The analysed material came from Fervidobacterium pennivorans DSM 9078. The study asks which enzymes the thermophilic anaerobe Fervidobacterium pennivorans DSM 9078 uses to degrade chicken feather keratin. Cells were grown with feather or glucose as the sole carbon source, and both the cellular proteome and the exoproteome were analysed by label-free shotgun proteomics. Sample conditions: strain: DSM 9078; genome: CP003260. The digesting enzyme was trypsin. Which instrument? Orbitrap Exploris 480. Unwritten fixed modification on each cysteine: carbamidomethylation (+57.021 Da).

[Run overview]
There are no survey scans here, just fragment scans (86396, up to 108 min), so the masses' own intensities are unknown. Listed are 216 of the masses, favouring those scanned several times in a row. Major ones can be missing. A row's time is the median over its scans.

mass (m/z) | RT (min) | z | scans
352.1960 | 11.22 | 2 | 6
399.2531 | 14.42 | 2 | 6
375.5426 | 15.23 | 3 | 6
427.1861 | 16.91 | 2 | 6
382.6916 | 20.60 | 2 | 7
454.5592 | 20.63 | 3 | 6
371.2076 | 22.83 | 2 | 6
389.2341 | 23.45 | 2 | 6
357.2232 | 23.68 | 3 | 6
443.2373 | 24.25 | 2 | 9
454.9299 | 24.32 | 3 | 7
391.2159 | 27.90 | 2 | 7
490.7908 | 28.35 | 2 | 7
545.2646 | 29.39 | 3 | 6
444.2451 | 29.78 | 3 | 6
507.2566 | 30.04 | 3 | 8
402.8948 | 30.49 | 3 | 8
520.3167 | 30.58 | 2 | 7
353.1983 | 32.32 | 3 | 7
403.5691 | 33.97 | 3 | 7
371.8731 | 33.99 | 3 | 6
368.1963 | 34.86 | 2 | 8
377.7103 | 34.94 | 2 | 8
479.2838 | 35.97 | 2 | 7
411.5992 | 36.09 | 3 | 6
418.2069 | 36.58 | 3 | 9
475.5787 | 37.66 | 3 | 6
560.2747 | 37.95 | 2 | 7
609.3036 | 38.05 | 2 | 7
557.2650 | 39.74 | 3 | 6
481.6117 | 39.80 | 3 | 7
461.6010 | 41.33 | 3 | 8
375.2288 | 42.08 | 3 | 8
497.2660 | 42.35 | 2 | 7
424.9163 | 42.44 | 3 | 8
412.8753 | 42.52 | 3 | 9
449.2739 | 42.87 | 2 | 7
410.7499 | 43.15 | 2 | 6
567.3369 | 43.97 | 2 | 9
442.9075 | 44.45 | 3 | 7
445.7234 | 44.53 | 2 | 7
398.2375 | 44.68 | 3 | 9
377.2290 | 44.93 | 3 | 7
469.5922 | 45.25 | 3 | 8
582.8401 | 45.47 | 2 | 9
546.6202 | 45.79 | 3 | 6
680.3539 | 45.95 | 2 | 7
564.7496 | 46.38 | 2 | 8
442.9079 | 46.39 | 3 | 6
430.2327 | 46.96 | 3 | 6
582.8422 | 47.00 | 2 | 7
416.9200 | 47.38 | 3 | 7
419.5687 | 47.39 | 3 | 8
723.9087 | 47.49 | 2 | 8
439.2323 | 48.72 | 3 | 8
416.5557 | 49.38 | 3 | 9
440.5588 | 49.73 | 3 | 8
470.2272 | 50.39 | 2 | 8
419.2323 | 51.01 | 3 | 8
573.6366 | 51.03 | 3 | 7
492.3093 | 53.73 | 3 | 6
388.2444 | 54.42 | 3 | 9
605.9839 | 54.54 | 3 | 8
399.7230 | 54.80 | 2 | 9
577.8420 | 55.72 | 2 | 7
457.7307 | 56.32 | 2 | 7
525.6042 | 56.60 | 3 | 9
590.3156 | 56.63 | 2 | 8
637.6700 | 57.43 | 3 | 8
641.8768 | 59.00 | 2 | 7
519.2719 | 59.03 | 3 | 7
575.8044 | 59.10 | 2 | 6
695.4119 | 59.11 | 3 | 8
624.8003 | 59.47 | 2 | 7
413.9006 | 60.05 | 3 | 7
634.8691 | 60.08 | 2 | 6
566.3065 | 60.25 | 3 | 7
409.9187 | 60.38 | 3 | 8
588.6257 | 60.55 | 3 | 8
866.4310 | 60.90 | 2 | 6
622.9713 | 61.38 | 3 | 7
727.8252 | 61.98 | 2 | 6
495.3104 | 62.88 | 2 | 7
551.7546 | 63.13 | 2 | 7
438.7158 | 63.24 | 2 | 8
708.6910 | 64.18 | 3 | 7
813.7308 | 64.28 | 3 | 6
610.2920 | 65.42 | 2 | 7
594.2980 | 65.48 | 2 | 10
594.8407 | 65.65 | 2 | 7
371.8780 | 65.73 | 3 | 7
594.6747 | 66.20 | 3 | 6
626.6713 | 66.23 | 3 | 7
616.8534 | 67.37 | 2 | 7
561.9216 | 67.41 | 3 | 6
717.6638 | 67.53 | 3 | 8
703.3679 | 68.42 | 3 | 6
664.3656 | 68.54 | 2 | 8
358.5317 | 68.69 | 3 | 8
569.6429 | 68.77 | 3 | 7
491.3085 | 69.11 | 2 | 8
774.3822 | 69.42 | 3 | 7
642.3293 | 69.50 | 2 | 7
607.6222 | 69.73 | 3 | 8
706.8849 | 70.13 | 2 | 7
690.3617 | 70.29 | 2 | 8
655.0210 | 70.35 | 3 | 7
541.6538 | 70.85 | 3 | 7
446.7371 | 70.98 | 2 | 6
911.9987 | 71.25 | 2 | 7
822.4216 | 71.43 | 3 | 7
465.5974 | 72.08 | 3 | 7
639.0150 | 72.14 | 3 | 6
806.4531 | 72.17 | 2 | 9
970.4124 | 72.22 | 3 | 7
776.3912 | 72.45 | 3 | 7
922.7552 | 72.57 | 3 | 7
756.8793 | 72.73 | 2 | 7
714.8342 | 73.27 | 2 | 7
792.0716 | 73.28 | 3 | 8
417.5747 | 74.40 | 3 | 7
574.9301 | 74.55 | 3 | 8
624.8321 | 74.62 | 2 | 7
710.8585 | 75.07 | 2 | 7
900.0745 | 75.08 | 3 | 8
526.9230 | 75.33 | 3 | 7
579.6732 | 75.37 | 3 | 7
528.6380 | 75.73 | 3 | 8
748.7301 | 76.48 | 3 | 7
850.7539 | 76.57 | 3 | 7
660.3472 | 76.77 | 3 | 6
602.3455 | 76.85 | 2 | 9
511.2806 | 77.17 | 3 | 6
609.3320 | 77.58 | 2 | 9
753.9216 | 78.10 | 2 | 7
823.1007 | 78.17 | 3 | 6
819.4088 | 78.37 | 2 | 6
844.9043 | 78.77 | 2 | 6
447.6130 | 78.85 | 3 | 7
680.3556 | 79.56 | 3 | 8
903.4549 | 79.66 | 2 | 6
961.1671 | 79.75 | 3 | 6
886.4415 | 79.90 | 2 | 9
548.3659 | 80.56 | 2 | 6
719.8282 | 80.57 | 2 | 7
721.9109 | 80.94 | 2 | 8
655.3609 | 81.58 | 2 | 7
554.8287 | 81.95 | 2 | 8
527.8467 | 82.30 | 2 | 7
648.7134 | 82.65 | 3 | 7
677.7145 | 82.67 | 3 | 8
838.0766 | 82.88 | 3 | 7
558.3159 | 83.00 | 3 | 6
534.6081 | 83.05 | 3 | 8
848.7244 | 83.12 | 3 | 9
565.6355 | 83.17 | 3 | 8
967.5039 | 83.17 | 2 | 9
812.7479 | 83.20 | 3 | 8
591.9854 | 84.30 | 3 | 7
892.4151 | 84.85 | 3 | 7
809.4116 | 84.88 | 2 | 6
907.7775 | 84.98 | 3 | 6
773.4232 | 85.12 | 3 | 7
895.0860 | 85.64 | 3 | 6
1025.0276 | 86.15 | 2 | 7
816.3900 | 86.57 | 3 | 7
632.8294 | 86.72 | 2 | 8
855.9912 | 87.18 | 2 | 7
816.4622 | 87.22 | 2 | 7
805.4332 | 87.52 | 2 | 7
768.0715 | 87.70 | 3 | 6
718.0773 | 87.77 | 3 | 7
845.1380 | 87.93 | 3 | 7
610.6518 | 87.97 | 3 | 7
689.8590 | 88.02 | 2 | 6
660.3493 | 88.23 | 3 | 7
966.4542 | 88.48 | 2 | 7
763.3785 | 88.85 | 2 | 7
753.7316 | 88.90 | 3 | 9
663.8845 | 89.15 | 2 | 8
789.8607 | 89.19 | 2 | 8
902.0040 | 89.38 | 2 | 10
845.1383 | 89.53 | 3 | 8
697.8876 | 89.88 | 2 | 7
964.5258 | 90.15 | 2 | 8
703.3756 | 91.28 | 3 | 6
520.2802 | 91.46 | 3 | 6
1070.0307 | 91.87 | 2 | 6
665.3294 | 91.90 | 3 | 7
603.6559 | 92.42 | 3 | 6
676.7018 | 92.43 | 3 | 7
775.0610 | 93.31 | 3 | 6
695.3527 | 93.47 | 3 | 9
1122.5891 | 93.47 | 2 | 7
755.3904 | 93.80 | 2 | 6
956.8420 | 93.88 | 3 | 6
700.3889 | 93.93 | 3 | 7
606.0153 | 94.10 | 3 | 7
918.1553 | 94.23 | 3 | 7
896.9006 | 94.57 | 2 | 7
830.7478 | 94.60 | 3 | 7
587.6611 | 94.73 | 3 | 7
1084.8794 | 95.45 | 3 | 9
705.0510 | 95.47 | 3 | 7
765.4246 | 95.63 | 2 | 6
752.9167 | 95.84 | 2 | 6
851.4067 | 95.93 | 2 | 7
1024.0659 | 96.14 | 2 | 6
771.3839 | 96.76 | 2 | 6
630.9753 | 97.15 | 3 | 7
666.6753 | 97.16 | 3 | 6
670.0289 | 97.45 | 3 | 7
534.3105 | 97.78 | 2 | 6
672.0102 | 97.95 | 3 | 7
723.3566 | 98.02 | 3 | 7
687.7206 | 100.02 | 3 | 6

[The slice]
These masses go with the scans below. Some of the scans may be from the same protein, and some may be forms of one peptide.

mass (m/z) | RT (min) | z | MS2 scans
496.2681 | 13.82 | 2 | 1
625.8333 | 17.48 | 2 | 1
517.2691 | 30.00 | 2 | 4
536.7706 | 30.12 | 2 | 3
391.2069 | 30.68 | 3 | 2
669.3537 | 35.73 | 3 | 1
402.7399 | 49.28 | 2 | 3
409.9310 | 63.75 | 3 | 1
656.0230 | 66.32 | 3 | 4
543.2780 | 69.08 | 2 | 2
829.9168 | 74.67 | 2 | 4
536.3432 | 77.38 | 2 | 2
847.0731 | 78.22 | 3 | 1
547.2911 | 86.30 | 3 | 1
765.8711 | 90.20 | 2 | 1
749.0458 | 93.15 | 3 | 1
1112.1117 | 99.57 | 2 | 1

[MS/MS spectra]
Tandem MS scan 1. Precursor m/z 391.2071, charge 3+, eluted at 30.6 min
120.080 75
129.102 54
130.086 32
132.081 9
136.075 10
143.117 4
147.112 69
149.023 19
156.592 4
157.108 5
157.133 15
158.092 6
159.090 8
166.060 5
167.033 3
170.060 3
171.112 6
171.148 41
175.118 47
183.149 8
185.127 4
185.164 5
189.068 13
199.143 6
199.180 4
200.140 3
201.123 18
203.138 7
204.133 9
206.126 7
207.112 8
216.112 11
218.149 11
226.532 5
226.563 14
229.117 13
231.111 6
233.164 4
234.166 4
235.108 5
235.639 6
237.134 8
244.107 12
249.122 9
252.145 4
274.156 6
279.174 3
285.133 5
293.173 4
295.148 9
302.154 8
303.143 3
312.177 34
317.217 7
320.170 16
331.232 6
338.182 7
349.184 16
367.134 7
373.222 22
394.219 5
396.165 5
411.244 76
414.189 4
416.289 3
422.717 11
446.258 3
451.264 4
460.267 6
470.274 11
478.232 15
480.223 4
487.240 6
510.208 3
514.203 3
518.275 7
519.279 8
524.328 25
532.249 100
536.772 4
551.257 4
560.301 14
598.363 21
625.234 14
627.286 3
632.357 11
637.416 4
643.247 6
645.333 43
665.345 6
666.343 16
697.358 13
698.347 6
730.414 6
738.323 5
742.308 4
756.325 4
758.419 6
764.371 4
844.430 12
Best hit: VVEFHNDLAK
Match confidence: 0.99
Other contenders: none
From: Phosphoglycerate dehydrogenase-like oxidoreductase (Ferpe_0822, H9UBP5)
Labelled peaks:
- 147.11: y1
- 218.15: y2
- 331.23: y3
- 446.26: y4
- 560.30: y5
- 697.36: y6
- 349.18: y6^2+
- 844.43: y7
- 422.72: y7^2+
- 487.24: y8^2+
- 536.77: y9^2+
- 199.14: b2
- 129.10: y1-H2O
- 130.09: y1-NH3
- 200.14: y2-H2O
- 201.12: y2-NH3
- 478.23: y8-H2O^2+
- 171.15: a2
- 367.13: internal-HND
- 514.20: internal-FHND
- 120.08: imm. F
Likely co-fragmented peptide: RYPDLIVHR, 3+, precursor 390.22. Ions: y1 175.12, y2 312.18, b2 320.17, y3 411.24, y4 524.33, b4 532.25, y5 637.42, b5 645.33, b6 758.42

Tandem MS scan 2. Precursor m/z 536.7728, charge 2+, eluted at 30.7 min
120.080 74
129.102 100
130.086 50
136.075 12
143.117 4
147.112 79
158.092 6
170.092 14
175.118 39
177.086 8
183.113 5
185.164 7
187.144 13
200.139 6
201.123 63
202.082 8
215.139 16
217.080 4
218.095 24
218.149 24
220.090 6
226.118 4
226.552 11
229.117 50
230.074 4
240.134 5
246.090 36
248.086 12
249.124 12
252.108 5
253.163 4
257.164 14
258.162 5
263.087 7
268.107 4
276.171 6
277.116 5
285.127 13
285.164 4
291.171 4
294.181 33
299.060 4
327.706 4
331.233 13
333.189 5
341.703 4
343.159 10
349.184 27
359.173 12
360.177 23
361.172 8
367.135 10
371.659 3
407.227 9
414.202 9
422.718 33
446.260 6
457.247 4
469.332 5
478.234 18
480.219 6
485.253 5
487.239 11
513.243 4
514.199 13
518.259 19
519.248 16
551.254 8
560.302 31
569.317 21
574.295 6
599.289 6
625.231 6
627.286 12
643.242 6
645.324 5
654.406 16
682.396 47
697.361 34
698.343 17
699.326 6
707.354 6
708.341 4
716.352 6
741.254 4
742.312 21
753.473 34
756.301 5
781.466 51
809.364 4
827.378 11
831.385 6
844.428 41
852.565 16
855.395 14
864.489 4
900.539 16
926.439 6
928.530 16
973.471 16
Relative to scan 1, this peptide measures about 99.07 Da lighter. Recurring here: that scan's y3, y4, y5, y6, y6^2+, y7, y7^2+ and y8^2+.
Best hit: VEFHNDLAK
Match confidence: 0.99
Other contenders: none
From: Phosphoglycerate dehydrogenase-like oxidoreductase (Ferpe_0822, H9UBP5)
Labelled peaks:
- 147.11: y1
- 218.15: y2
- 331.23: y3
- 446.26: y4
- 560.30: y5
- 697.36: y6
- 349.18: y6^2+
- 844.43: y7
- 422.72: y7^2+
- 973.47: y8
- 487.24: y8^2+
- 229.12: b2
- 513.24: b4
- 627.29: b5
- 742.31: b6
- 371.66: b6^2+
- 855.40: b7
- 926.44: b8
- 129.10: y1-H2O
- 130.09: y1-NH3
- 200.14: y2-H2O
- 414.20: y7-NH3^2+
- 478.23: y8-H2O^2+
- 201.12: a2
- 599.29: a5
- 249.12: internal-EF-CO
- 252.11: internal-HN
- 277.12: internal-EF
- 343.16: internal-NDL
- 367.14: internal-HND
- 480.22: internal-HNDL
- 514.20: internal-FHND
- 120.08: imm. F

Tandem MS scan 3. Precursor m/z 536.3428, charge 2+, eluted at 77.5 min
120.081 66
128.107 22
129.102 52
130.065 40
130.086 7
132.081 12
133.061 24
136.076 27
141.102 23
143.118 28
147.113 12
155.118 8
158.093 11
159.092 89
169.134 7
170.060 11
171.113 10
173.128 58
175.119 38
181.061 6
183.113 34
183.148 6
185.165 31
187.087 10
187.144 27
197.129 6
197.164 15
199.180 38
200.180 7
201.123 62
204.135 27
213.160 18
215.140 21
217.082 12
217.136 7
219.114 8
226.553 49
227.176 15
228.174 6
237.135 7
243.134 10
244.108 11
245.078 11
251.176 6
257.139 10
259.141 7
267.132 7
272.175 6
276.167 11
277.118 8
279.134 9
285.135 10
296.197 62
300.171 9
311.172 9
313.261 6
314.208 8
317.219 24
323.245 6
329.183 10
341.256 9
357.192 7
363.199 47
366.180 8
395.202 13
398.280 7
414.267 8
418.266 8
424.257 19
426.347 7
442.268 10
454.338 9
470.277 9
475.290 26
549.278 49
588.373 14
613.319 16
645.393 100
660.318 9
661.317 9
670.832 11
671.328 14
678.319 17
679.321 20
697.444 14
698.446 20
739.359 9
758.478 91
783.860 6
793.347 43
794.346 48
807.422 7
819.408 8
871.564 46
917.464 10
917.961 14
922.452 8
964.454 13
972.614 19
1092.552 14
Best hit: VTILGLGTIGK
Match confidence: 0.99
Other contenders: none
From: Phosphoglycerate dehydrogenase-like oxidoreductase (Ferpe_0822, H9UBP5)
Labelled peaks:
- 147.11: y1
- 204.14: y2
- 317.22: y3
- 418.27: y4
- 475.29: y5
- 588.37: y6
- 645.39: y7
- 758.48: y8
- 871.56: y9
- 972.61: y10
- 201.12: b2
- 314.21: b3
- 129.10: y1-H2O
- 130.09: y1-NH3
- 183.11: b2-H2O
- 296.20: b3-H2O
- 173.13: a2
- 329.18: internal-GLGT
Likely co-fragmented peptide: KVIIWGIDEWSTR, 3+, precursor 534.96. Ions: y1 175.12, y2 276.17, b3 341.26, y3 363.20, b4 454.34, y4 549.28, y5 678.32, b6 697.44, y6 793.35

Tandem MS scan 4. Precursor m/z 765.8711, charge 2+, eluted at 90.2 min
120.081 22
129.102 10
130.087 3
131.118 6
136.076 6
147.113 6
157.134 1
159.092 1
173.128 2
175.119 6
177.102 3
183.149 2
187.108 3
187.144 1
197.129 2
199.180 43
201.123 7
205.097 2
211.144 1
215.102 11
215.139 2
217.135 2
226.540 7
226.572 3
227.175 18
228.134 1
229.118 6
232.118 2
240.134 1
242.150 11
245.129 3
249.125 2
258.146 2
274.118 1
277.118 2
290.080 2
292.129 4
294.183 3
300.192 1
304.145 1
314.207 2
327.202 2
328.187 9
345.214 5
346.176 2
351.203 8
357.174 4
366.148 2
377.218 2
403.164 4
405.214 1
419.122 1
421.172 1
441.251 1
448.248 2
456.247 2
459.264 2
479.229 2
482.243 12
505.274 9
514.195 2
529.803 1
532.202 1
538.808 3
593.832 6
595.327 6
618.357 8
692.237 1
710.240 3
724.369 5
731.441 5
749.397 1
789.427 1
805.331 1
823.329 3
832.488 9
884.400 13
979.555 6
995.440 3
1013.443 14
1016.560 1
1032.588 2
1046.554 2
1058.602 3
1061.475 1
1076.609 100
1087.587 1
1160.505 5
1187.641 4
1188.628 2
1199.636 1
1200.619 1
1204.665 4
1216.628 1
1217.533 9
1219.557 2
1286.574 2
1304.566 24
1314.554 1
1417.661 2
Best hit: LLSGFECEIMGFK
Match confidence: 0.99
Other contenders: none
From: Phosphoglycerate dehydrogenase-like oxidoreductase (Ferpe_0822, H9UBP5)
Labelled peaks:
- 147.11: y1
- 294.18: y2
- 351.20: y3
- 482.24: y4
- 595.33: y5
- 724.37: y6
- 884.40: y7
- 1013.44: y8
- 1160.51: y9
- 1217.53: y10
- 1304.57: y11
- 1417.66: y12
- 227.18: b2
- 314.21: b3
- 129.10: y1-H2O
- 130.09: y1-NH3
- 995.44: y8-H2O
- 1219.56: b11-H2O
- 199.18: a2
- 240.13: internal-LSG-H2O
- 258.15: internal-LSG
- 274.12: internal-SGF-H2O
- 292.13: internal-SGF
- 403.16: internal-CEI
- 405.21: internal-LSGF
- 419.12: internal-ECE
- 421.17: internal-SGFE
- 120.08: imm. F
Likely co-fragmented peptide: VDLQPFTLIGATTR, 2+, precursor 766.43. Ions: y1 175.12, b2 215.10, b3 328.19, y4 448.25, b4 456.25, y5 505.27, y6 618.36, y7 731.44, y8 832.49, y9 979.56, y10 1076.61, y11 1204.67

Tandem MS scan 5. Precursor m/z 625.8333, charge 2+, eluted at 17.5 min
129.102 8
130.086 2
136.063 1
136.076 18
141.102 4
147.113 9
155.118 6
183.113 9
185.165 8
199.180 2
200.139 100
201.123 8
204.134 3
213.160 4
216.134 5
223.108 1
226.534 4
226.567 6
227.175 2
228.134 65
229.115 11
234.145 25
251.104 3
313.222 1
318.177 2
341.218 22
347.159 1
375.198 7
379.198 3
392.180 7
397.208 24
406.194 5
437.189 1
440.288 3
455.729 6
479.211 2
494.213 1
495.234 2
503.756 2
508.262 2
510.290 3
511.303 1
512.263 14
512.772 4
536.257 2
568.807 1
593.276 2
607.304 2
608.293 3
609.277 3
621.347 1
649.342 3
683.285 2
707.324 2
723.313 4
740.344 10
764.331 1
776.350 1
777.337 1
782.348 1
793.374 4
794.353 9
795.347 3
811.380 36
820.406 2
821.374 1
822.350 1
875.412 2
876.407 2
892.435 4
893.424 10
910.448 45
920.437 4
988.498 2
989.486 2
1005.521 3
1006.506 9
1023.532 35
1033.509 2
Best hit: NIIVANNHGNGK
Match confidence: 0.99
Other contenders: none
From: Phosphoglycerate dehydrogenase-like oxidoreductase (Ferpe_0822, H9UBP5)
Labelled peaks:
- 147.11: y1
- 204.13: y2
- 318.18: y3
- 375.20: y4
- 740.34: y7
- 811.38: y8
- 406.19: y8^2+
- 910.45: y9
- 455.73: y9^2+
- 1023.53: y10
- 568.81: y11^2+
- 228.13: b2
- 341.22: b3
- 440.29: b4
- 129.10: y1-H2O
- 130.09: y1-NH3
- 495.23: y5-NH3
- 609.28: y6-NH3
- 723.31: y7-NH3
- 794.35: y8-NH3
- 893.42: y9-NH3
- 1006.51: y10-NH3
- 503.76: y10-NH3^2+
- 200.14: a2
- 313.22: a3
- 185.17: internal-IV-CO
- 199.18: internal-II-CO
- 213.16: internal-IV
- 227.18: internal-II
- 437.19: internal-ANNH

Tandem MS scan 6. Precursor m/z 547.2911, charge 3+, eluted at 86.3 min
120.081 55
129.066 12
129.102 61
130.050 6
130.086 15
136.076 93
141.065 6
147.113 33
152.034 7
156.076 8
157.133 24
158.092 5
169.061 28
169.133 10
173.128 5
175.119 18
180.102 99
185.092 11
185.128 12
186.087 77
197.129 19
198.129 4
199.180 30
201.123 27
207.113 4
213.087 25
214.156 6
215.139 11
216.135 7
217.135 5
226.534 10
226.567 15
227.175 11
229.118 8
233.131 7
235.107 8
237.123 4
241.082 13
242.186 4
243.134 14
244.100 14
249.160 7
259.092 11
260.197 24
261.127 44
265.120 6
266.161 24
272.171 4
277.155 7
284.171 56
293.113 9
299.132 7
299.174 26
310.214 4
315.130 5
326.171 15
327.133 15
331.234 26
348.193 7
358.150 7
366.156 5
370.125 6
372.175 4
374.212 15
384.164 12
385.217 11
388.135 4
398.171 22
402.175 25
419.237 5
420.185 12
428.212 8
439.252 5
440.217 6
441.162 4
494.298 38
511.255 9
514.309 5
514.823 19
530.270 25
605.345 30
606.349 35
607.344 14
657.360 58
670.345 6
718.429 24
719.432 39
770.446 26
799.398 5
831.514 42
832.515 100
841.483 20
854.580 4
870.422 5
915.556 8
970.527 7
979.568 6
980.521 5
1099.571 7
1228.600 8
Best hit: GQIIEEEALYYALK
Match confidence: 0.99
Other contenders: none
From: Phosphoglycerate dehydrogenase-like oxidoreductase (Ferpe_0822, H9UBP5)
Labelled peaks:
- 147.11: y1
- 260.20: y2
- 331.23: y3
- 494.30: y4
- 657.36: y5
- 770.45: y6
- 841.48: y7
- 970.53: y8
- 1099.57: y9
- 1228.60: y10
- 186.09: b2
- 299.17: b3
- 670.35: b6
- 870.42: b8
- 129.10: y1-H2O
- 130.09: y1-NH3
- 242.19: y2-H2O
- 169.06: b2-NH3
- 158.09: a2
- 348.19: internal-ALY
- 370.13: internal-EEE-H2O
- 372.18: internal-IEE
- 388.14: internal-EEE
- 398.17: internal-YYA
- 440.22: internal-LYY
- 511.26: internal-ALYY
- 136.08: imm. Y
Likely co-fragmented peptide: LM(+15.99)LISVLMR, 2+, precursor 546.32. Ions: y1 175.12, b2 261.13, b3 374.21, y5 605.35, y6 718.43, y7 831.51

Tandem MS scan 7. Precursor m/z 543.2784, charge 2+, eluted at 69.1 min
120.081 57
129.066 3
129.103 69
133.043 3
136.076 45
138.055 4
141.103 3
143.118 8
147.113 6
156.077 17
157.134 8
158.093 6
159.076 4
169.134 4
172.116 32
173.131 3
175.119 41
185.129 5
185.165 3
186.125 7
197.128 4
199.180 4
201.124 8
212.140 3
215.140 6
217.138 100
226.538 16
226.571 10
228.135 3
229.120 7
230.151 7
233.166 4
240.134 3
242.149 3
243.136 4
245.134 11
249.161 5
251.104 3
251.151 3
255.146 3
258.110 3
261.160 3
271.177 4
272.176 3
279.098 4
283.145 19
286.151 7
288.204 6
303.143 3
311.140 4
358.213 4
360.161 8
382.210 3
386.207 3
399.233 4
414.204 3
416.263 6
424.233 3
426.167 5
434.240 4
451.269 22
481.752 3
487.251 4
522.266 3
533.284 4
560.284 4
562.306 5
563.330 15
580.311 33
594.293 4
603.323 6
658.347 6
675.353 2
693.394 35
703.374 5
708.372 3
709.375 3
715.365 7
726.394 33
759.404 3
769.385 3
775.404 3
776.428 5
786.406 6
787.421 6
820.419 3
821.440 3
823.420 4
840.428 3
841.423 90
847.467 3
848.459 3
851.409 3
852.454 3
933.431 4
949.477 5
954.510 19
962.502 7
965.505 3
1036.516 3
Best hit: MIDYFLQR
Match confidence: 0.99
Other contenders: none
From: Phosphoglycerate dehydrogenase-like oxidoreductase (Ferpe_0822, H9UBP5)
Labelled peaks:
- 175.12: y1
- 416.26: y3
- 563.33: y4
- 726.39: y5
- 841.42: y6
- 954.51: y7
- 245.13: b2
- 360.16: b3
- 158.09: y1-NH3
- 286.15: y2-NH3
- 399.23: y3-NH3
- 709.38: y5-NH3
- 823.42: y6-H2O
- 217.14: a2
- 201.12: internal-ID-CO
- 229.12: internal-ID
- 233.17: internal-FL-CO
- 242.15: internal-LQ
- 251.10: internal-DY-CO
- 261.16: internal-FL
- 279.10: internal-DY
- 283.15: internal-YF-CO
- 311.14: internal-YF
- 426.17: internal-DYF
- 120.08: imm. F
- 136.08: imm. Y
Likely co-fragmented peptide: TKQEIDAM(+15.99)IEYIR, 3+, precursor 542.61. Ions: b2 230.15, y2 288.20, y3 451.27, b4 487.25, y4 580.31, y5 693.39, b6 715.37, b7 786.41, y6 840.43, b8 933.43

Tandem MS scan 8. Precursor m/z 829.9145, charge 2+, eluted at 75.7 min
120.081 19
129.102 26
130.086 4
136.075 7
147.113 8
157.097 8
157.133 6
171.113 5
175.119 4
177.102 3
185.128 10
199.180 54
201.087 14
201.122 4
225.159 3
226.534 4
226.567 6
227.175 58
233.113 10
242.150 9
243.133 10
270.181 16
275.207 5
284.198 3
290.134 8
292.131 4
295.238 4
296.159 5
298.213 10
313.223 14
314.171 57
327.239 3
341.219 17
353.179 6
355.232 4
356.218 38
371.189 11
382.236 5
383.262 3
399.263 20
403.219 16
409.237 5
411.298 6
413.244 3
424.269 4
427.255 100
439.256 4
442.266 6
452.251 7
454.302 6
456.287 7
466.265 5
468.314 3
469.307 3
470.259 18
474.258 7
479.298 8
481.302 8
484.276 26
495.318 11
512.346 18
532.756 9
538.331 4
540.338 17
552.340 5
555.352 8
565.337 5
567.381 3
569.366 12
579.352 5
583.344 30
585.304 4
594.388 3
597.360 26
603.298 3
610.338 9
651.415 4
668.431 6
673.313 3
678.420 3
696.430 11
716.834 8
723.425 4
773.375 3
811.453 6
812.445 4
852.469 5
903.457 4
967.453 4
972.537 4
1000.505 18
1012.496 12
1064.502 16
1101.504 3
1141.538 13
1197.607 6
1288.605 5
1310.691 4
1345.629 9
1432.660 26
Relative to scan 4, the neutral mass is about 128.09 Da heavier. Shared peaks include that scan's b2 and y1. Moved by the same mass: that scan's y3 to 479.30 (y4 here), y4 to 610.34 (y5 here), y5 to 723.43 (y6 here), y6 to 852.47 (y7 here), y7 to 1012.50 (y8 here).
Best hit: LLSGFECEIMGFKK
Match confidence: 0.99
Other contenders: none
From: Phosphoglycerate dehydrogenase-like oxidoreductase (Ferpe_0822, H9UBP5)
Labelled peaks:
- 147.11: y1
- 275.21: y2
- 479.30: y4
- 610.34: y5
- 723.43: y6
- 852.47: y7
- 1012.50: y8
- 1141.54: y9
- 1288.61: y10
- 1345.63: y11
- 673.31: y11^2+
- 1432.66: y12
- 716.83: y12^2+
- 773.38: y13^2+
- 227.18: b2
- 129.10: y1-H2O
- 130.09: y1-NH3
- 199.18: a2
- 292.13: internal-SGF
- 120.08: imm. F

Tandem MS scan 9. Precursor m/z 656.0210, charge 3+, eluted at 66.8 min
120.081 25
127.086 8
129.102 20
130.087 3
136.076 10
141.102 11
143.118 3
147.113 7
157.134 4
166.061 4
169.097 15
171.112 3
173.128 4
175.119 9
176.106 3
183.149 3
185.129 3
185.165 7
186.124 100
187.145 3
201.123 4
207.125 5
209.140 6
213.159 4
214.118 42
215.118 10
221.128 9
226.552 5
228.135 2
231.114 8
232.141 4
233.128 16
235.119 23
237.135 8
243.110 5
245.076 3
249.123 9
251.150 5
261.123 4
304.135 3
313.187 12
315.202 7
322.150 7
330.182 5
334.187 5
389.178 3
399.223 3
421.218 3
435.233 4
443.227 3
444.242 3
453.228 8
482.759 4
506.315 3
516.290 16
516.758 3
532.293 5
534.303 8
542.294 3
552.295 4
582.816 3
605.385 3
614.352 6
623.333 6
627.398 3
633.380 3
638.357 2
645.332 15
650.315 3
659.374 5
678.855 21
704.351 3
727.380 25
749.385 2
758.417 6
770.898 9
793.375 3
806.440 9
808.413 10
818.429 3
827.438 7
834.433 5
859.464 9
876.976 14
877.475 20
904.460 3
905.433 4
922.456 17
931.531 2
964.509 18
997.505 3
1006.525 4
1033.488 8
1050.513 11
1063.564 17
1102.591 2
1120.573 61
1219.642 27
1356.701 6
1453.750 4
Best hit: NVVISPHVGGFTIEGQVGR
Match confidence: 0.99
Other contenders: none
From: Phosphoglycerate dehydrogenase-like oxidoreductase (Ferpe_0822, H9UBP5)
Labelled peaks:
- 175.12: y1
- 232.14: y2
- 516.29: y5
- 645.33: y6
- 758.42: y7
- 859.46: y8
- 1006.53: y9
- 1120.57: y11
- 1219.64: y12
- 1356.70: y13
- 678.86: y13^2+
- 1453.75: y14
- 727.38: y14^2+
- 770.90: y15^2+
- 827.44: y16^2+
- 876.98: y17^2+
- 214.12: b2
- 313.19: b3
- 818.43: b16^2+
- 186.12: a2
- 173.13: internal-IS-CO
- 185.17: internal-VI-CO
- 201.12: internal-IS
- 207.13: internal-PH-CO
- 209.14: internal-HV-CO
- 213.16: internal-VI
- 221.13: internal-FT-CO
- 228.14: internal-QV
- 231.11: internal-FT-H2O
- 235.12: internal-PH
- 237.14: internal-HV
- 249.12: internal-FT
- 322.15: internal-SPH
- 334.19: internal-PHV
- 421.22: internal-SPHV
- 435.23: internal-ISPH
- 120.08: imm. F
- 877.48: y17^2+ M+1

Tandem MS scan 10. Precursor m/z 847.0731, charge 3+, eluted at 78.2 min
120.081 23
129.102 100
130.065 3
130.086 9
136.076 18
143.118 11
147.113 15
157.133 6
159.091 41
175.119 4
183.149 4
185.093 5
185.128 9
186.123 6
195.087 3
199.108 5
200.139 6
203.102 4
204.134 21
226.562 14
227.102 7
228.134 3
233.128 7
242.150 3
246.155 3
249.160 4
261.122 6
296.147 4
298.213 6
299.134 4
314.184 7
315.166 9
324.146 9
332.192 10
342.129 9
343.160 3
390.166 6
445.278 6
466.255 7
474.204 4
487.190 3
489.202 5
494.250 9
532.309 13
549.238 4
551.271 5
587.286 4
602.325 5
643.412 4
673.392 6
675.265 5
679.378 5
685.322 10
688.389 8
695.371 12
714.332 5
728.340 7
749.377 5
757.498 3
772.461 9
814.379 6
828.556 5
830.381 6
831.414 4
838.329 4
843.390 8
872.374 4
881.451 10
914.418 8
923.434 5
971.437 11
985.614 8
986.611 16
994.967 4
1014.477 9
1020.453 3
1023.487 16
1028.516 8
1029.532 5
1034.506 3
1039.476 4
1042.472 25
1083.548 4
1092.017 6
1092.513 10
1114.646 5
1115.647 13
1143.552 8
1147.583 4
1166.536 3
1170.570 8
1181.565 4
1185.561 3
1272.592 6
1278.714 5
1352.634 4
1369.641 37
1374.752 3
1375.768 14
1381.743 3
Best hit: GIWHGYEAGAKPEDFWYSLQGK
Match confidence: 0.99
Other contenders: none
From: Phosphoglycerate dehydrogenase-like oxidoreductase (Ferpe_0822, H9UBP5)
Labelled peaks:
- 147.11: y1
- 204.13: y2
- 332.19: y3
- 445.28: y4
- 532.31: y5
- 695.37: y6
- 881.45: y7
- 1028.52: y8
- 1143.55: y9
- 1272.59: y10
- 1369.64: y11
- 685.32: y11^2+
- 749.38: y12^2+
- 994.97: y17^2+
- 1023.49: y18^2+
- 1092.02: y19^2+
- 728.34: y19^3+
- 494.25: b4
- 551.27: b5
- 714.33: b6
- 843.39: b7
- 914.42: b8
- 971.44: b9
- 1042.47: b10
- 1170.57: b11
- 129.10: y1-H2O
- 130.09: y1-NH3
- 186.12: y2-H2O
- 314.18: y3-H2O
- 315.17: y3-NH3
- 1352.63: y11-NH3
- 1014.48: y18-H2O^2+
- 143.12: a2
- 466.26: a4
- 195.09: internal-HG
- 199.11: internal-PE-CO
- 200.14: internal-AK
- 227.10: internal-PE
- 242.15: internal-LQ
- 324.15: internal-WH
- 342.13: internal-PED
- 487.19: internal-HGYE
- 120.08: imm. F
- 136.08: imm. Y
- 159.09: imm. W
- 1092.51: y19^2+ M+1

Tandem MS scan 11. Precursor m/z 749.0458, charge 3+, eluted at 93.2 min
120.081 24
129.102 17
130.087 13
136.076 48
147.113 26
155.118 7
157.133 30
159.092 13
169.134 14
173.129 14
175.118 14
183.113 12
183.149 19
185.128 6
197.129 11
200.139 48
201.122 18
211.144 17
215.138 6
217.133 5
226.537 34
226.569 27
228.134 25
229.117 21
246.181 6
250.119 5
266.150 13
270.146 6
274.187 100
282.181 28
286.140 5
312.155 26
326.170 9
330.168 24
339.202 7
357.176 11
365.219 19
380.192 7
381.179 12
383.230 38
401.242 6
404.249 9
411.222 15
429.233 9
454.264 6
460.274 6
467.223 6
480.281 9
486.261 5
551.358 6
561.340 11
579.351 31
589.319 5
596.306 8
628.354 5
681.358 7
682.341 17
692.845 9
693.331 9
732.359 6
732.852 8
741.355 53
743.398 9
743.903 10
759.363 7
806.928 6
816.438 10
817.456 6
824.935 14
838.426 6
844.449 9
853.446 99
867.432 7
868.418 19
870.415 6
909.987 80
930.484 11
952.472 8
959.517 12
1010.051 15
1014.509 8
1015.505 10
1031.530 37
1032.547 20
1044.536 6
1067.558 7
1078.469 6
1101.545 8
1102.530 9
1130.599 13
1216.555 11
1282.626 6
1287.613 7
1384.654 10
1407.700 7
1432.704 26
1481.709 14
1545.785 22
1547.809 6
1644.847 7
Best hit: NIEPVEGVNYVTNNLEEAIK
Match confidence: 0.99
Other contenders: none
From: Phosphoglycerate dehydrogenase-like oxidoreductase (Ferpe_0822, H9UBP5)
Labelled peaks:
- 147.11: y1
- 460.27: y4
- 589.32: y5
- 816.44: y7
- 930.48: y8
- 1031.53: y9
- 1130.60: y10
- 1407.70: y12
- 228.13: b2
- 357.18: b3
- 682.34: b6
- 838.43: b8
- 952.47: b9
- 129.10: y1-H2O
- 130.09: y1-NH3
- 1014.51: y9-NH3
- 1545.79: y14-H2O
- 200.14: a2
- 286.14: internal-VEG
- 326.17: internal-EPV
- 136.08: imm. Y
- 1015.51: y9-NH3 M+1

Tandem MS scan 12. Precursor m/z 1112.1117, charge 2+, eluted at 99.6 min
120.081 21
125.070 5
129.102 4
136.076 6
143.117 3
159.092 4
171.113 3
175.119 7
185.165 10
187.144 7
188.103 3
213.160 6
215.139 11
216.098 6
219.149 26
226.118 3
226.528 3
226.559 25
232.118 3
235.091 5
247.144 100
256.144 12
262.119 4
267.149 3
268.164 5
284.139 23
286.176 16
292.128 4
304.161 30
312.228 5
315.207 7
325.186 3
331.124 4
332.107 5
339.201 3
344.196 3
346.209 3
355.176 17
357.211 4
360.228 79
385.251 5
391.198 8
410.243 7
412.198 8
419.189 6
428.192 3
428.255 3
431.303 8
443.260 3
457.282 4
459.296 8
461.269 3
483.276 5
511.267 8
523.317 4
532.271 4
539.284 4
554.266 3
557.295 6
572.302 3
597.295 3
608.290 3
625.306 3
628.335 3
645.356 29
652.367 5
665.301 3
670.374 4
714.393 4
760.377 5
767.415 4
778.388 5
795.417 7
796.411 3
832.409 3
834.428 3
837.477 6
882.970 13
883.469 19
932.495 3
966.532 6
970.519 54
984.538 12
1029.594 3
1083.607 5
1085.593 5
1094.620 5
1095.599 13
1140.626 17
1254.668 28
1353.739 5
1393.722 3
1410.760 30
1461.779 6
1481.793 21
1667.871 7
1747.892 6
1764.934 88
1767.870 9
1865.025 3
Best hit: FVLVPWAGVNGLPIDLLDER
Match confidence: 0.50
Other contenders: FVLVPWAGVNGLPLDLLDER [0.50]
The sequence fits with Ile and with Leu.
From: Phosphoglycerate dehydrogenase-like oxidoreductase (Ferpe_0822, H9UBP5)
Labelled peaks (first sequence):
- 175.12: y1
- 304.16: y2
- 419.19: y3
- 532.27: y4
- 645.36: y5
- 760.38: y6
- 970.52: y8
- 1254.67: y11
- 1353.74: y12
- 1410.76: y13
- 1481.79: y14
- 1667.87: y15
- 1764.93: y16
- 882.97: y16^2+
- 932.50: y17^2+
- 247.14: b2
- 360.23: b3
- 459.30: b4
- 1083.61: b10
- 1140.63: b11
- 628.34: y5-NH3
- 1393.72: y13-NH3
- 1747.89: y16-NH3
- 219.15: a2
- 431.30: a4
- 143.12: internal-GL-CO
- 171.11: internal-GL
- 185.17: internal-VL-CO
- 213.16: internal-VL
- 256.14: internal-PW-CO
- 268.16: internal-GLP
- 284.14: internal-PW
- 312.23: internal-VLV
- 355.18: internal-PWA
- 412.20: internal-PWAG
- 511.27: internal-PWAGV
- 625.31: internal-PWAGVN
- 120.08: imm. F
- 159.09: imm. W
- 883.47: y16^2+ M+1

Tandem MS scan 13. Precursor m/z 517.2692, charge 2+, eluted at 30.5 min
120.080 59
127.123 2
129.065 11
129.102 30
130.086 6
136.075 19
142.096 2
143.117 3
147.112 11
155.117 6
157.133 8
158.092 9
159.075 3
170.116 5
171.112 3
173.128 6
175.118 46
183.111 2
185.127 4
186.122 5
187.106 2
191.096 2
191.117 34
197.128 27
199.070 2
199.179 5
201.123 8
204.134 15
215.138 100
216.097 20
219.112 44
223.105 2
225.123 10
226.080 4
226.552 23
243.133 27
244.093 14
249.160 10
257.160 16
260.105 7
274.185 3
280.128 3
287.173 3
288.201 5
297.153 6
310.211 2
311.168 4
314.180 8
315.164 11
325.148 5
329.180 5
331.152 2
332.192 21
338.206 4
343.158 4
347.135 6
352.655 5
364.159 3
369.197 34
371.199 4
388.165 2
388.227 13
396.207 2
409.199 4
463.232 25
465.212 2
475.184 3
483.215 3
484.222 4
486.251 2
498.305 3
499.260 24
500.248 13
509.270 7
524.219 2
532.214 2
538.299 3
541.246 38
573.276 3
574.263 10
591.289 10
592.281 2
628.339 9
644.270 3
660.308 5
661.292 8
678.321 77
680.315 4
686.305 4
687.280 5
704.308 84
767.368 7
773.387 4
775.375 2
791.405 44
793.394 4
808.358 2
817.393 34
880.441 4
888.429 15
Best hit: EIISQMQGK
Match confidence: 0.99
Other contenders: none
From: Phosphoglycerate dehydrogenase-like oxidoreductase (Ferpe_0822, H9UBP5)
Labelled peaks:
- 147.11: y1
- 204.13: y2
- 332.19: y3
- 463.23: y4
- 591.29: y5
- 678.32: y6
- 791.41: y7
- 396.21: y7^2+
- 243.13: b2
- 129.10: y1-H2O
- 130.09: y1-NH3
- 186.12: y2-H2O
- 187.11: y2-NH3
- 314.18: y3-H2O
- 315.16: y3-NH3
- 574.26: y5-NH3
- 660.31: y6-H2O
- 661.29: y6-NH3
- 331.15: y6-NH3^2+
- 773.39: y7-H2O
- 225.12: b2-H2O
- 338.21: b3-H2O
- 215.14: a2
- 311.17: internal-ISQ-H2O
- 329.18: internal-ISQ
- 347.14: internal-SQM
- 388.17: internal-QMQ
Likely co-fragmented peptide: FAIYGDGHR, 2+, precursor 518.25. Ions: y1 175.12, b2 219.11, y3 369.20, y4 484.22, y5 541.25, y6 704.31, y7 817.39, y8 888.43

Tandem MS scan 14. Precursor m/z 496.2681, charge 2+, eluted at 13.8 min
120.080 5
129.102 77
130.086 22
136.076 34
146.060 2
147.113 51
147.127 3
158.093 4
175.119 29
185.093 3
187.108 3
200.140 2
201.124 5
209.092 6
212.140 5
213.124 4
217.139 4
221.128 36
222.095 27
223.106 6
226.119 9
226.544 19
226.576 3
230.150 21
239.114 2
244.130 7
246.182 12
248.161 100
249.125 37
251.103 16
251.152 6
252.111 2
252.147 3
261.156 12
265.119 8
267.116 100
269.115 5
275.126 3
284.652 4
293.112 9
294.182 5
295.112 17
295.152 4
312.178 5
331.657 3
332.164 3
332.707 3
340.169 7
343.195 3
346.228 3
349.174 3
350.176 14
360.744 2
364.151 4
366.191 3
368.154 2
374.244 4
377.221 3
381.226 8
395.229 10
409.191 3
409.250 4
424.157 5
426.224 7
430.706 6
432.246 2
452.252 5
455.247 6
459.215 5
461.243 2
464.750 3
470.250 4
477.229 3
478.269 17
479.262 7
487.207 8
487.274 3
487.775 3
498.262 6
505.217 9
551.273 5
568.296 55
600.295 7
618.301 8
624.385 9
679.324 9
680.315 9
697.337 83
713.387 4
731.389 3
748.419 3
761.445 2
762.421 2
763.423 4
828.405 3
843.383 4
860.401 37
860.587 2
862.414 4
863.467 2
Best hit: ETHHLINK
Match confidence: 0.90
Other contenders: none
From: Phosphoglycerate dehydrogenase-like oxidoreductase (Ferpe_0822, H9UBP5)
Labelled peaks:
- 147.11: y1
- 261.16: y2
- 374.24: y3
- 624.39: y5
- 761.45: y6
- 381.23: y6^2+
- 368.15: b3
- 505.22: b4
- 618.30: b5
- 731.39: b6
- 366.19: b6^2+
- 129.10: y1-H2O
- 130.09: y1-NH3
- 244.13: y2-NH3
- 487.21: b4-H2O
- 600.30: b5-H2O
- 828.41: b7-NH3
Likely co-fragmented peptide: MYEAANHR, 2+, precursor 496.22. Ions: y1 175.12, b2 295.11, y2 312.18, b3 424.16, y3 426.22, y5 568.30, y6 697.34, y7 860.40

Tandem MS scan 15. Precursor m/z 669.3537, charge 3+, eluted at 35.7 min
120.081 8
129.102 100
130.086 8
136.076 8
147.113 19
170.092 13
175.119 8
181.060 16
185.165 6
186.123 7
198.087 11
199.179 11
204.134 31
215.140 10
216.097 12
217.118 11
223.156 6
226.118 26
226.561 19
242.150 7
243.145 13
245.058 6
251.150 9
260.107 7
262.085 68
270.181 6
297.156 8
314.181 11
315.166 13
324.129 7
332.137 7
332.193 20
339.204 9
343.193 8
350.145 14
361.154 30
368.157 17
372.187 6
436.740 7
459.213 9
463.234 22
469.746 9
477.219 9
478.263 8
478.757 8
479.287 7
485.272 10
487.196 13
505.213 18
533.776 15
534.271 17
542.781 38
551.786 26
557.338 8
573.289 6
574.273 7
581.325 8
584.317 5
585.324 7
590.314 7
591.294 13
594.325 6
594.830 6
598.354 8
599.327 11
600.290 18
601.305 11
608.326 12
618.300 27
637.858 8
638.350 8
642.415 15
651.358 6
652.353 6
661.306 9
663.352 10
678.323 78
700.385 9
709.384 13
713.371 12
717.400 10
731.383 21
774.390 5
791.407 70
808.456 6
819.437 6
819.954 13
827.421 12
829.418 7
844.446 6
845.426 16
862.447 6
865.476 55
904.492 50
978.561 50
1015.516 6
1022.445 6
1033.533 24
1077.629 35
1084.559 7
Compared with scan 13, the neutral mass is about 972.52 Da heavier. The peaks in common include scan 13's y1, y2, y3, y4, y5, y6 and y7.
Best hit: ETHHLINKEIISQMQGK
Match confidence: 0.99
Other contenders: none
From: Phosphoglycerate dehydrogenase-like oxidoreductase (Ferpe_0822, H9UBP5)
Labelled peaks:
- 147.11: y1
- 204.13: y2
- 332.19: y3
- 463.23: y4
- 591.29: y5
- 678.32: y6
- 791.41: y7
- 904.49: y8
- 1033.53: y9
- 581.33: y10^2+
- 819.95: y14^2+
- 368.16: b3
- 505.21: b4
- 618.30: b5
- 731.38: b6
- 845.43: b7
- 551.79: b9^2+
- 608.33: b10^2+
- 129.10: y1-H2O
- 130.09: y1-NH3
- 186.12: y2-H2O
- 314.18: y3-H2O
- 315.17: y3-NH3
- 1015.52: y9-H2O
- 350.15: b3-H2O
- 600.29: b5-H2O
- 713.37: b6-H2O
- 827.42: b7-H2O
- 478.26: b8-H2O^2+
- 1084.56: b9-H2O
- 542.78: b9-H2O^2+
- 599.33: b10-H2O^2+
- 829.42: b14-NH3^2+
- 477.22: a4
- 663.35: precursor-H2O^3+
- 198.09: internal-SQ-H2O
- 216.10: internal-SQ
- 223.16: internal-HL-CO
- 243.15: internal-NK
- 251.15: internal-HL
- 260.11: internal-QM
- 372.19: internal-NKE
- 485.27: internal-INKE

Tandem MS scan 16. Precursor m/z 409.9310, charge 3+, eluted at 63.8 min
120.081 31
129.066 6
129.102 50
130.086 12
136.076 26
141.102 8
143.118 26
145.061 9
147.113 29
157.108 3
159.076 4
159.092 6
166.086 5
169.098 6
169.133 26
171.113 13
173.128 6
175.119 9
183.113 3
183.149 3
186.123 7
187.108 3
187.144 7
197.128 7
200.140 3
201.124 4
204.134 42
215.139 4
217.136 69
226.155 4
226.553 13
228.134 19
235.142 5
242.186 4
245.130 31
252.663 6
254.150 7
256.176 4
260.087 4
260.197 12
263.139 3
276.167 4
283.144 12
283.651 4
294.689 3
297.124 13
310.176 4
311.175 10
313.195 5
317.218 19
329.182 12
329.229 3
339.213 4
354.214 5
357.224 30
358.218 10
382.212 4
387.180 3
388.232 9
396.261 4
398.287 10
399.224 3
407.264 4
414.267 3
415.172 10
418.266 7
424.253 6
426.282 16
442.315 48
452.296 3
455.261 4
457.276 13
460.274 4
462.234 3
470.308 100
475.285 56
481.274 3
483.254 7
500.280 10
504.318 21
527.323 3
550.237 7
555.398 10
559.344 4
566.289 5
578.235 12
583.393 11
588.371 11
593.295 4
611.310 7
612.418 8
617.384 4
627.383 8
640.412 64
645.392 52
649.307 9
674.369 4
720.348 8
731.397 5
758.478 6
Compared with scan 3, the neutral mass is about 156.10 Da heavier. Recurring here: scan 3's y1, y2, y3, y4, y5, y6, y7 and y8. Moved by the same mass: scan 3's b2 to 357.22 (b3 here), b3 to 470.31 (b4 here).
Best hit: RVTILGLGTIGK
Match confidence: 0.99
Other contenders: none
From: Phosphoglycerate dehydrogenase-like oxidoreductase (Ferpe_0822, H9UBP5)
Labelled peaks:
- 147.11: y1
- 204.13: y2
- 317.22: y3
- 418.27: y4
- 475.29: y5
- 588.37: y6
- 294.69: y6^2+
- 645.39: y7
- 758.48: y8
- 256.18: b2
- 357.22: b3
- 470.31: b4
- 583.39: b5
- 640.41: b6
- 129.10: y1-H2O
- 130.09: y1-NH3
- 186.12: y2-H2O
- 187.11: y2-NH3
- 201.12: y4-NH3^2+
- 457.28: y5-H2O
- 627.38: y7-H2O
- 120.08: b2-NH3^2+
- 339.21: b3-H2O
- 452.30: b4-H2O
- 504.32: b10-NH3^2+
- 329.23: a3
- 442.32: a4
- 555.40: a5
- 612.42: a6
- 143.12: internal-LG-CO
- 159.08: internal-GT
- 171.11: internal-LG
- 187.14: internal-TI-CO
- 197.13: internal-TI-H2O
- 215.14: internal-TI
- 228.13: internal-GLG
- 329.18: internal-GLGT

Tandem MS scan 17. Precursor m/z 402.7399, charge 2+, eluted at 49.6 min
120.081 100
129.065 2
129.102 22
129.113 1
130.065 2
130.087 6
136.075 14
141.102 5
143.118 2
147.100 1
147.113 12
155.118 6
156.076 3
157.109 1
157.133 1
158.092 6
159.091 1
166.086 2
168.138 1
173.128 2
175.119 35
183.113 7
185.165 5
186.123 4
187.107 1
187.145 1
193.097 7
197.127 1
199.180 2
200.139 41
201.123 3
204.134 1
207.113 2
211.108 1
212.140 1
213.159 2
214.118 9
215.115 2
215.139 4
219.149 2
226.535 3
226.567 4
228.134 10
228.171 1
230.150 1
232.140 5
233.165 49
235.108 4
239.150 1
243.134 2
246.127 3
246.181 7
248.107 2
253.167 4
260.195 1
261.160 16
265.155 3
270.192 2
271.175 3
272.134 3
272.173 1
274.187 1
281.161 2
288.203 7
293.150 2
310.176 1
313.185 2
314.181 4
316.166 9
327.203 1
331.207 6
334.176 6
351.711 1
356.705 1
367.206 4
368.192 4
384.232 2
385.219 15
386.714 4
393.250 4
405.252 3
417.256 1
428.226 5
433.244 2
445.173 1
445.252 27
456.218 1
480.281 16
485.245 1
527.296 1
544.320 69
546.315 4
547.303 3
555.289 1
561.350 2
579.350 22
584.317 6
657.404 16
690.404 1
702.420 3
Best hit: FLVNVGR
Match confidence: 0.99
Other contenders: none
From: Phosphoglycerate dehydrogenase-like oxidoreductase (Ferpe_0822, H9UBP5)
Labelled peaks:
- 175.12: y1
- 232.14: y2
- 331.21: y3
- 445.25: y4
- 544.32: y5
- 657.40: y6
- 261.16: b2
- 157.11: y1-H2O
- 158.09: y1-NH3
- 215.12: y2-NH3
- 314.18: y3-NH3
- 428.23: y4-NH3
- 527.30: y5-NH3
- 233.17: a2
- 185.17: internal-LV-CO
- 186.12: internal-VN-CO
- 213.16: internal-LV
- 214.12: internal-VN
- 313.19: internal-VNV
- 327.20: internal-LVN
- 120.08: imm. F
- 129.11: imm. R

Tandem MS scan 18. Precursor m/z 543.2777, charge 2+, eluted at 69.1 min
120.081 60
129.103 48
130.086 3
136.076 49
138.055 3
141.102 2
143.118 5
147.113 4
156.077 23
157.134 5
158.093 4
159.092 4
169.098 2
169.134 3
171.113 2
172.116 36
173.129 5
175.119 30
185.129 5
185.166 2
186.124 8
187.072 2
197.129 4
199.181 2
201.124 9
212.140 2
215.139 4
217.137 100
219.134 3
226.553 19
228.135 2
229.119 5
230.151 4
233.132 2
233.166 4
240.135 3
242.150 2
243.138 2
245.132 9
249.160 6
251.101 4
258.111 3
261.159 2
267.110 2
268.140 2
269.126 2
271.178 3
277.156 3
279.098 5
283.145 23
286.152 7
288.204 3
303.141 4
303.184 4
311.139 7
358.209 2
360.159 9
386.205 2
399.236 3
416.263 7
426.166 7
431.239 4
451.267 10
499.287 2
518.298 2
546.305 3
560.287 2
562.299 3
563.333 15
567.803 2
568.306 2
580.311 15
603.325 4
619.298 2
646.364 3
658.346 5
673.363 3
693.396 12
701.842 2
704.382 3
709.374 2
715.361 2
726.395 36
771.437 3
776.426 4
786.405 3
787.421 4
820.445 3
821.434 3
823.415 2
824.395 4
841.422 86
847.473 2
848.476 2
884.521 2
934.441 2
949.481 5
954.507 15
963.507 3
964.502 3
The same precursor as scan 7 and at about the same time. Shared peaks include that scan's b2, b3, y1, y3, y4, y5, y6 and y7.
Best hit: MIDYFLQR
Match confidence: 0.99
Other contenders: none
From: Phosphoglycerate dehydrogenase-like oxidoreductase (Ferpe_0822, H9UBP5)
Labelled peaks:
- 175.12: y1
- 416.26: y3
- 563.33: y4
- 726.40: y5
- 841.42: y6
- 954.51: y7
- 245.13: b2
- 360.16: b3
- 158.09: y1-NH3
- 286.15: y2-NH3
- 399.24: y3-NH3
- 546.31: y4-NH3
- 709.37: y5-NH3
- 823.42: y6-H2O
- 824.40: y6-NH3
- 217.14: a2
- 201.12: internal-ID-CO
- 229.12: internal-ID
- 233.17: internal-FL-CO
- 242.15: internal-LQ
- 261.16: internal-FL
- 279.10: internal-DY
- 283.15: internal-YF-CO
- 311.14: internal-YF
- 426.17: internal-DYF
- 120.08: imm. F
- 136.08: imm. Y
Likely co-fragmented peptide: TKQEIDAM(+15.99)IEYIR, 3+, precursor 542.61. Ions: b2 230.15, y2 288.20, b3 358.21, y3 451.27, y4 580.31, y5 693.40, b6 715.36, b7 786.41

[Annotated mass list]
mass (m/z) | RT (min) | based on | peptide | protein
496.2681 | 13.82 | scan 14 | ETHHLINK | Phosphoglycerate dehydrogenase-like oxidoreductase (H9UBP5)
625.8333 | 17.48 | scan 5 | NIIVANNHGNGK | Phosphoglycerate dehydrogenase-like oxidoreductase (H9UBP5)
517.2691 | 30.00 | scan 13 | EIISQMQGK | Phosphoglycerate dehydrogenase-like oxidoreductase (H9UBP5)
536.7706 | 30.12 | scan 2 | VEFHNDLAK | Phosphoglycerate dehydrogenase-like oxidoreductase (H9UBP5)
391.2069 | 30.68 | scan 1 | VVEFHNDLAK | Phosphoglycerate dehydrogenase-like oxidoreductase (H9UBP5)
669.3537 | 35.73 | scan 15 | ETHHLINKEIISQMQGK | Phosphoglycerate dehydrogenase-like oxidoreductase (H9UBP5)
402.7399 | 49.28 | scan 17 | FLVNVGR | Phosphoglycerate dehydrogenase-like oxidoreductase (H9UBP5)
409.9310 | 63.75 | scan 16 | RVTILGLGTIGK | Phosphoglycerate dehydrogenase-like oxidoreductase (H9UBP5)
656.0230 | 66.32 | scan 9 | NVVISPHVGGFTIEGQVGR | Phosphoglycerate dehydrogenase-like oxidoreductase (H9UBP5)
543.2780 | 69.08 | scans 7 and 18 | MIDYFLQR | Phosphoglycerate dehydrogenase-like oxidoreductase (H9UBP5)
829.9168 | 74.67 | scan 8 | LLSGFECEIMGFKK | Phosphoglycerate dehydrogenase-like oxidoreductase (H9UBP5)
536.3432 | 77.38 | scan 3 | VTILGLGTIGK | Phosphoglycerate dehydrogenase-like oxidoreductase (H9UBP5)
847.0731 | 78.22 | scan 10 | GIWHGYEAGAKPEDFWYSLQGK | Phosphoglycerate dehydrogenase-like oxidoreductase (H9UBP5)
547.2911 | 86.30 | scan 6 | GQIIEEEALYYALK | Phosphoglycerate dehydrogenase-like oxidoreductase (H9UBP5)
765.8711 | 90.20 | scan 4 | LLSGFECEIMGFK | Phosphoglycerate dehydrogenase-like oxidoreductase (H9UBP5)
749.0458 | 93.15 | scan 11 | NIEPVEGVNYVTNNLEEAIK | Phosphoglycerate dehydrogenase-like oxidoreductase (H9UBP5)
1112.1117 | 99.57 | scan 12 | FVLVPWAGVNGLPIDLLDER (I or L uncertain) | Phosphoglycerate dehydrogenase-like oxidoreductase (H9UBP5)

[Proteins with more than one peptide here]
- Scans 1, 2, 3, 4, 5, 6, 7, 8, 9, 10, 11, 12, 13, 14, 15, 16, 17 and 18: 17 peptides of Phosphoglycerate dehydrogenase-like oxidoreductase (Ferpe_0822, H9UBP5). These scans cover residues 9-16, 66-97, 114-157, 162-195, 209-246 and 281-299 of its 326 residues.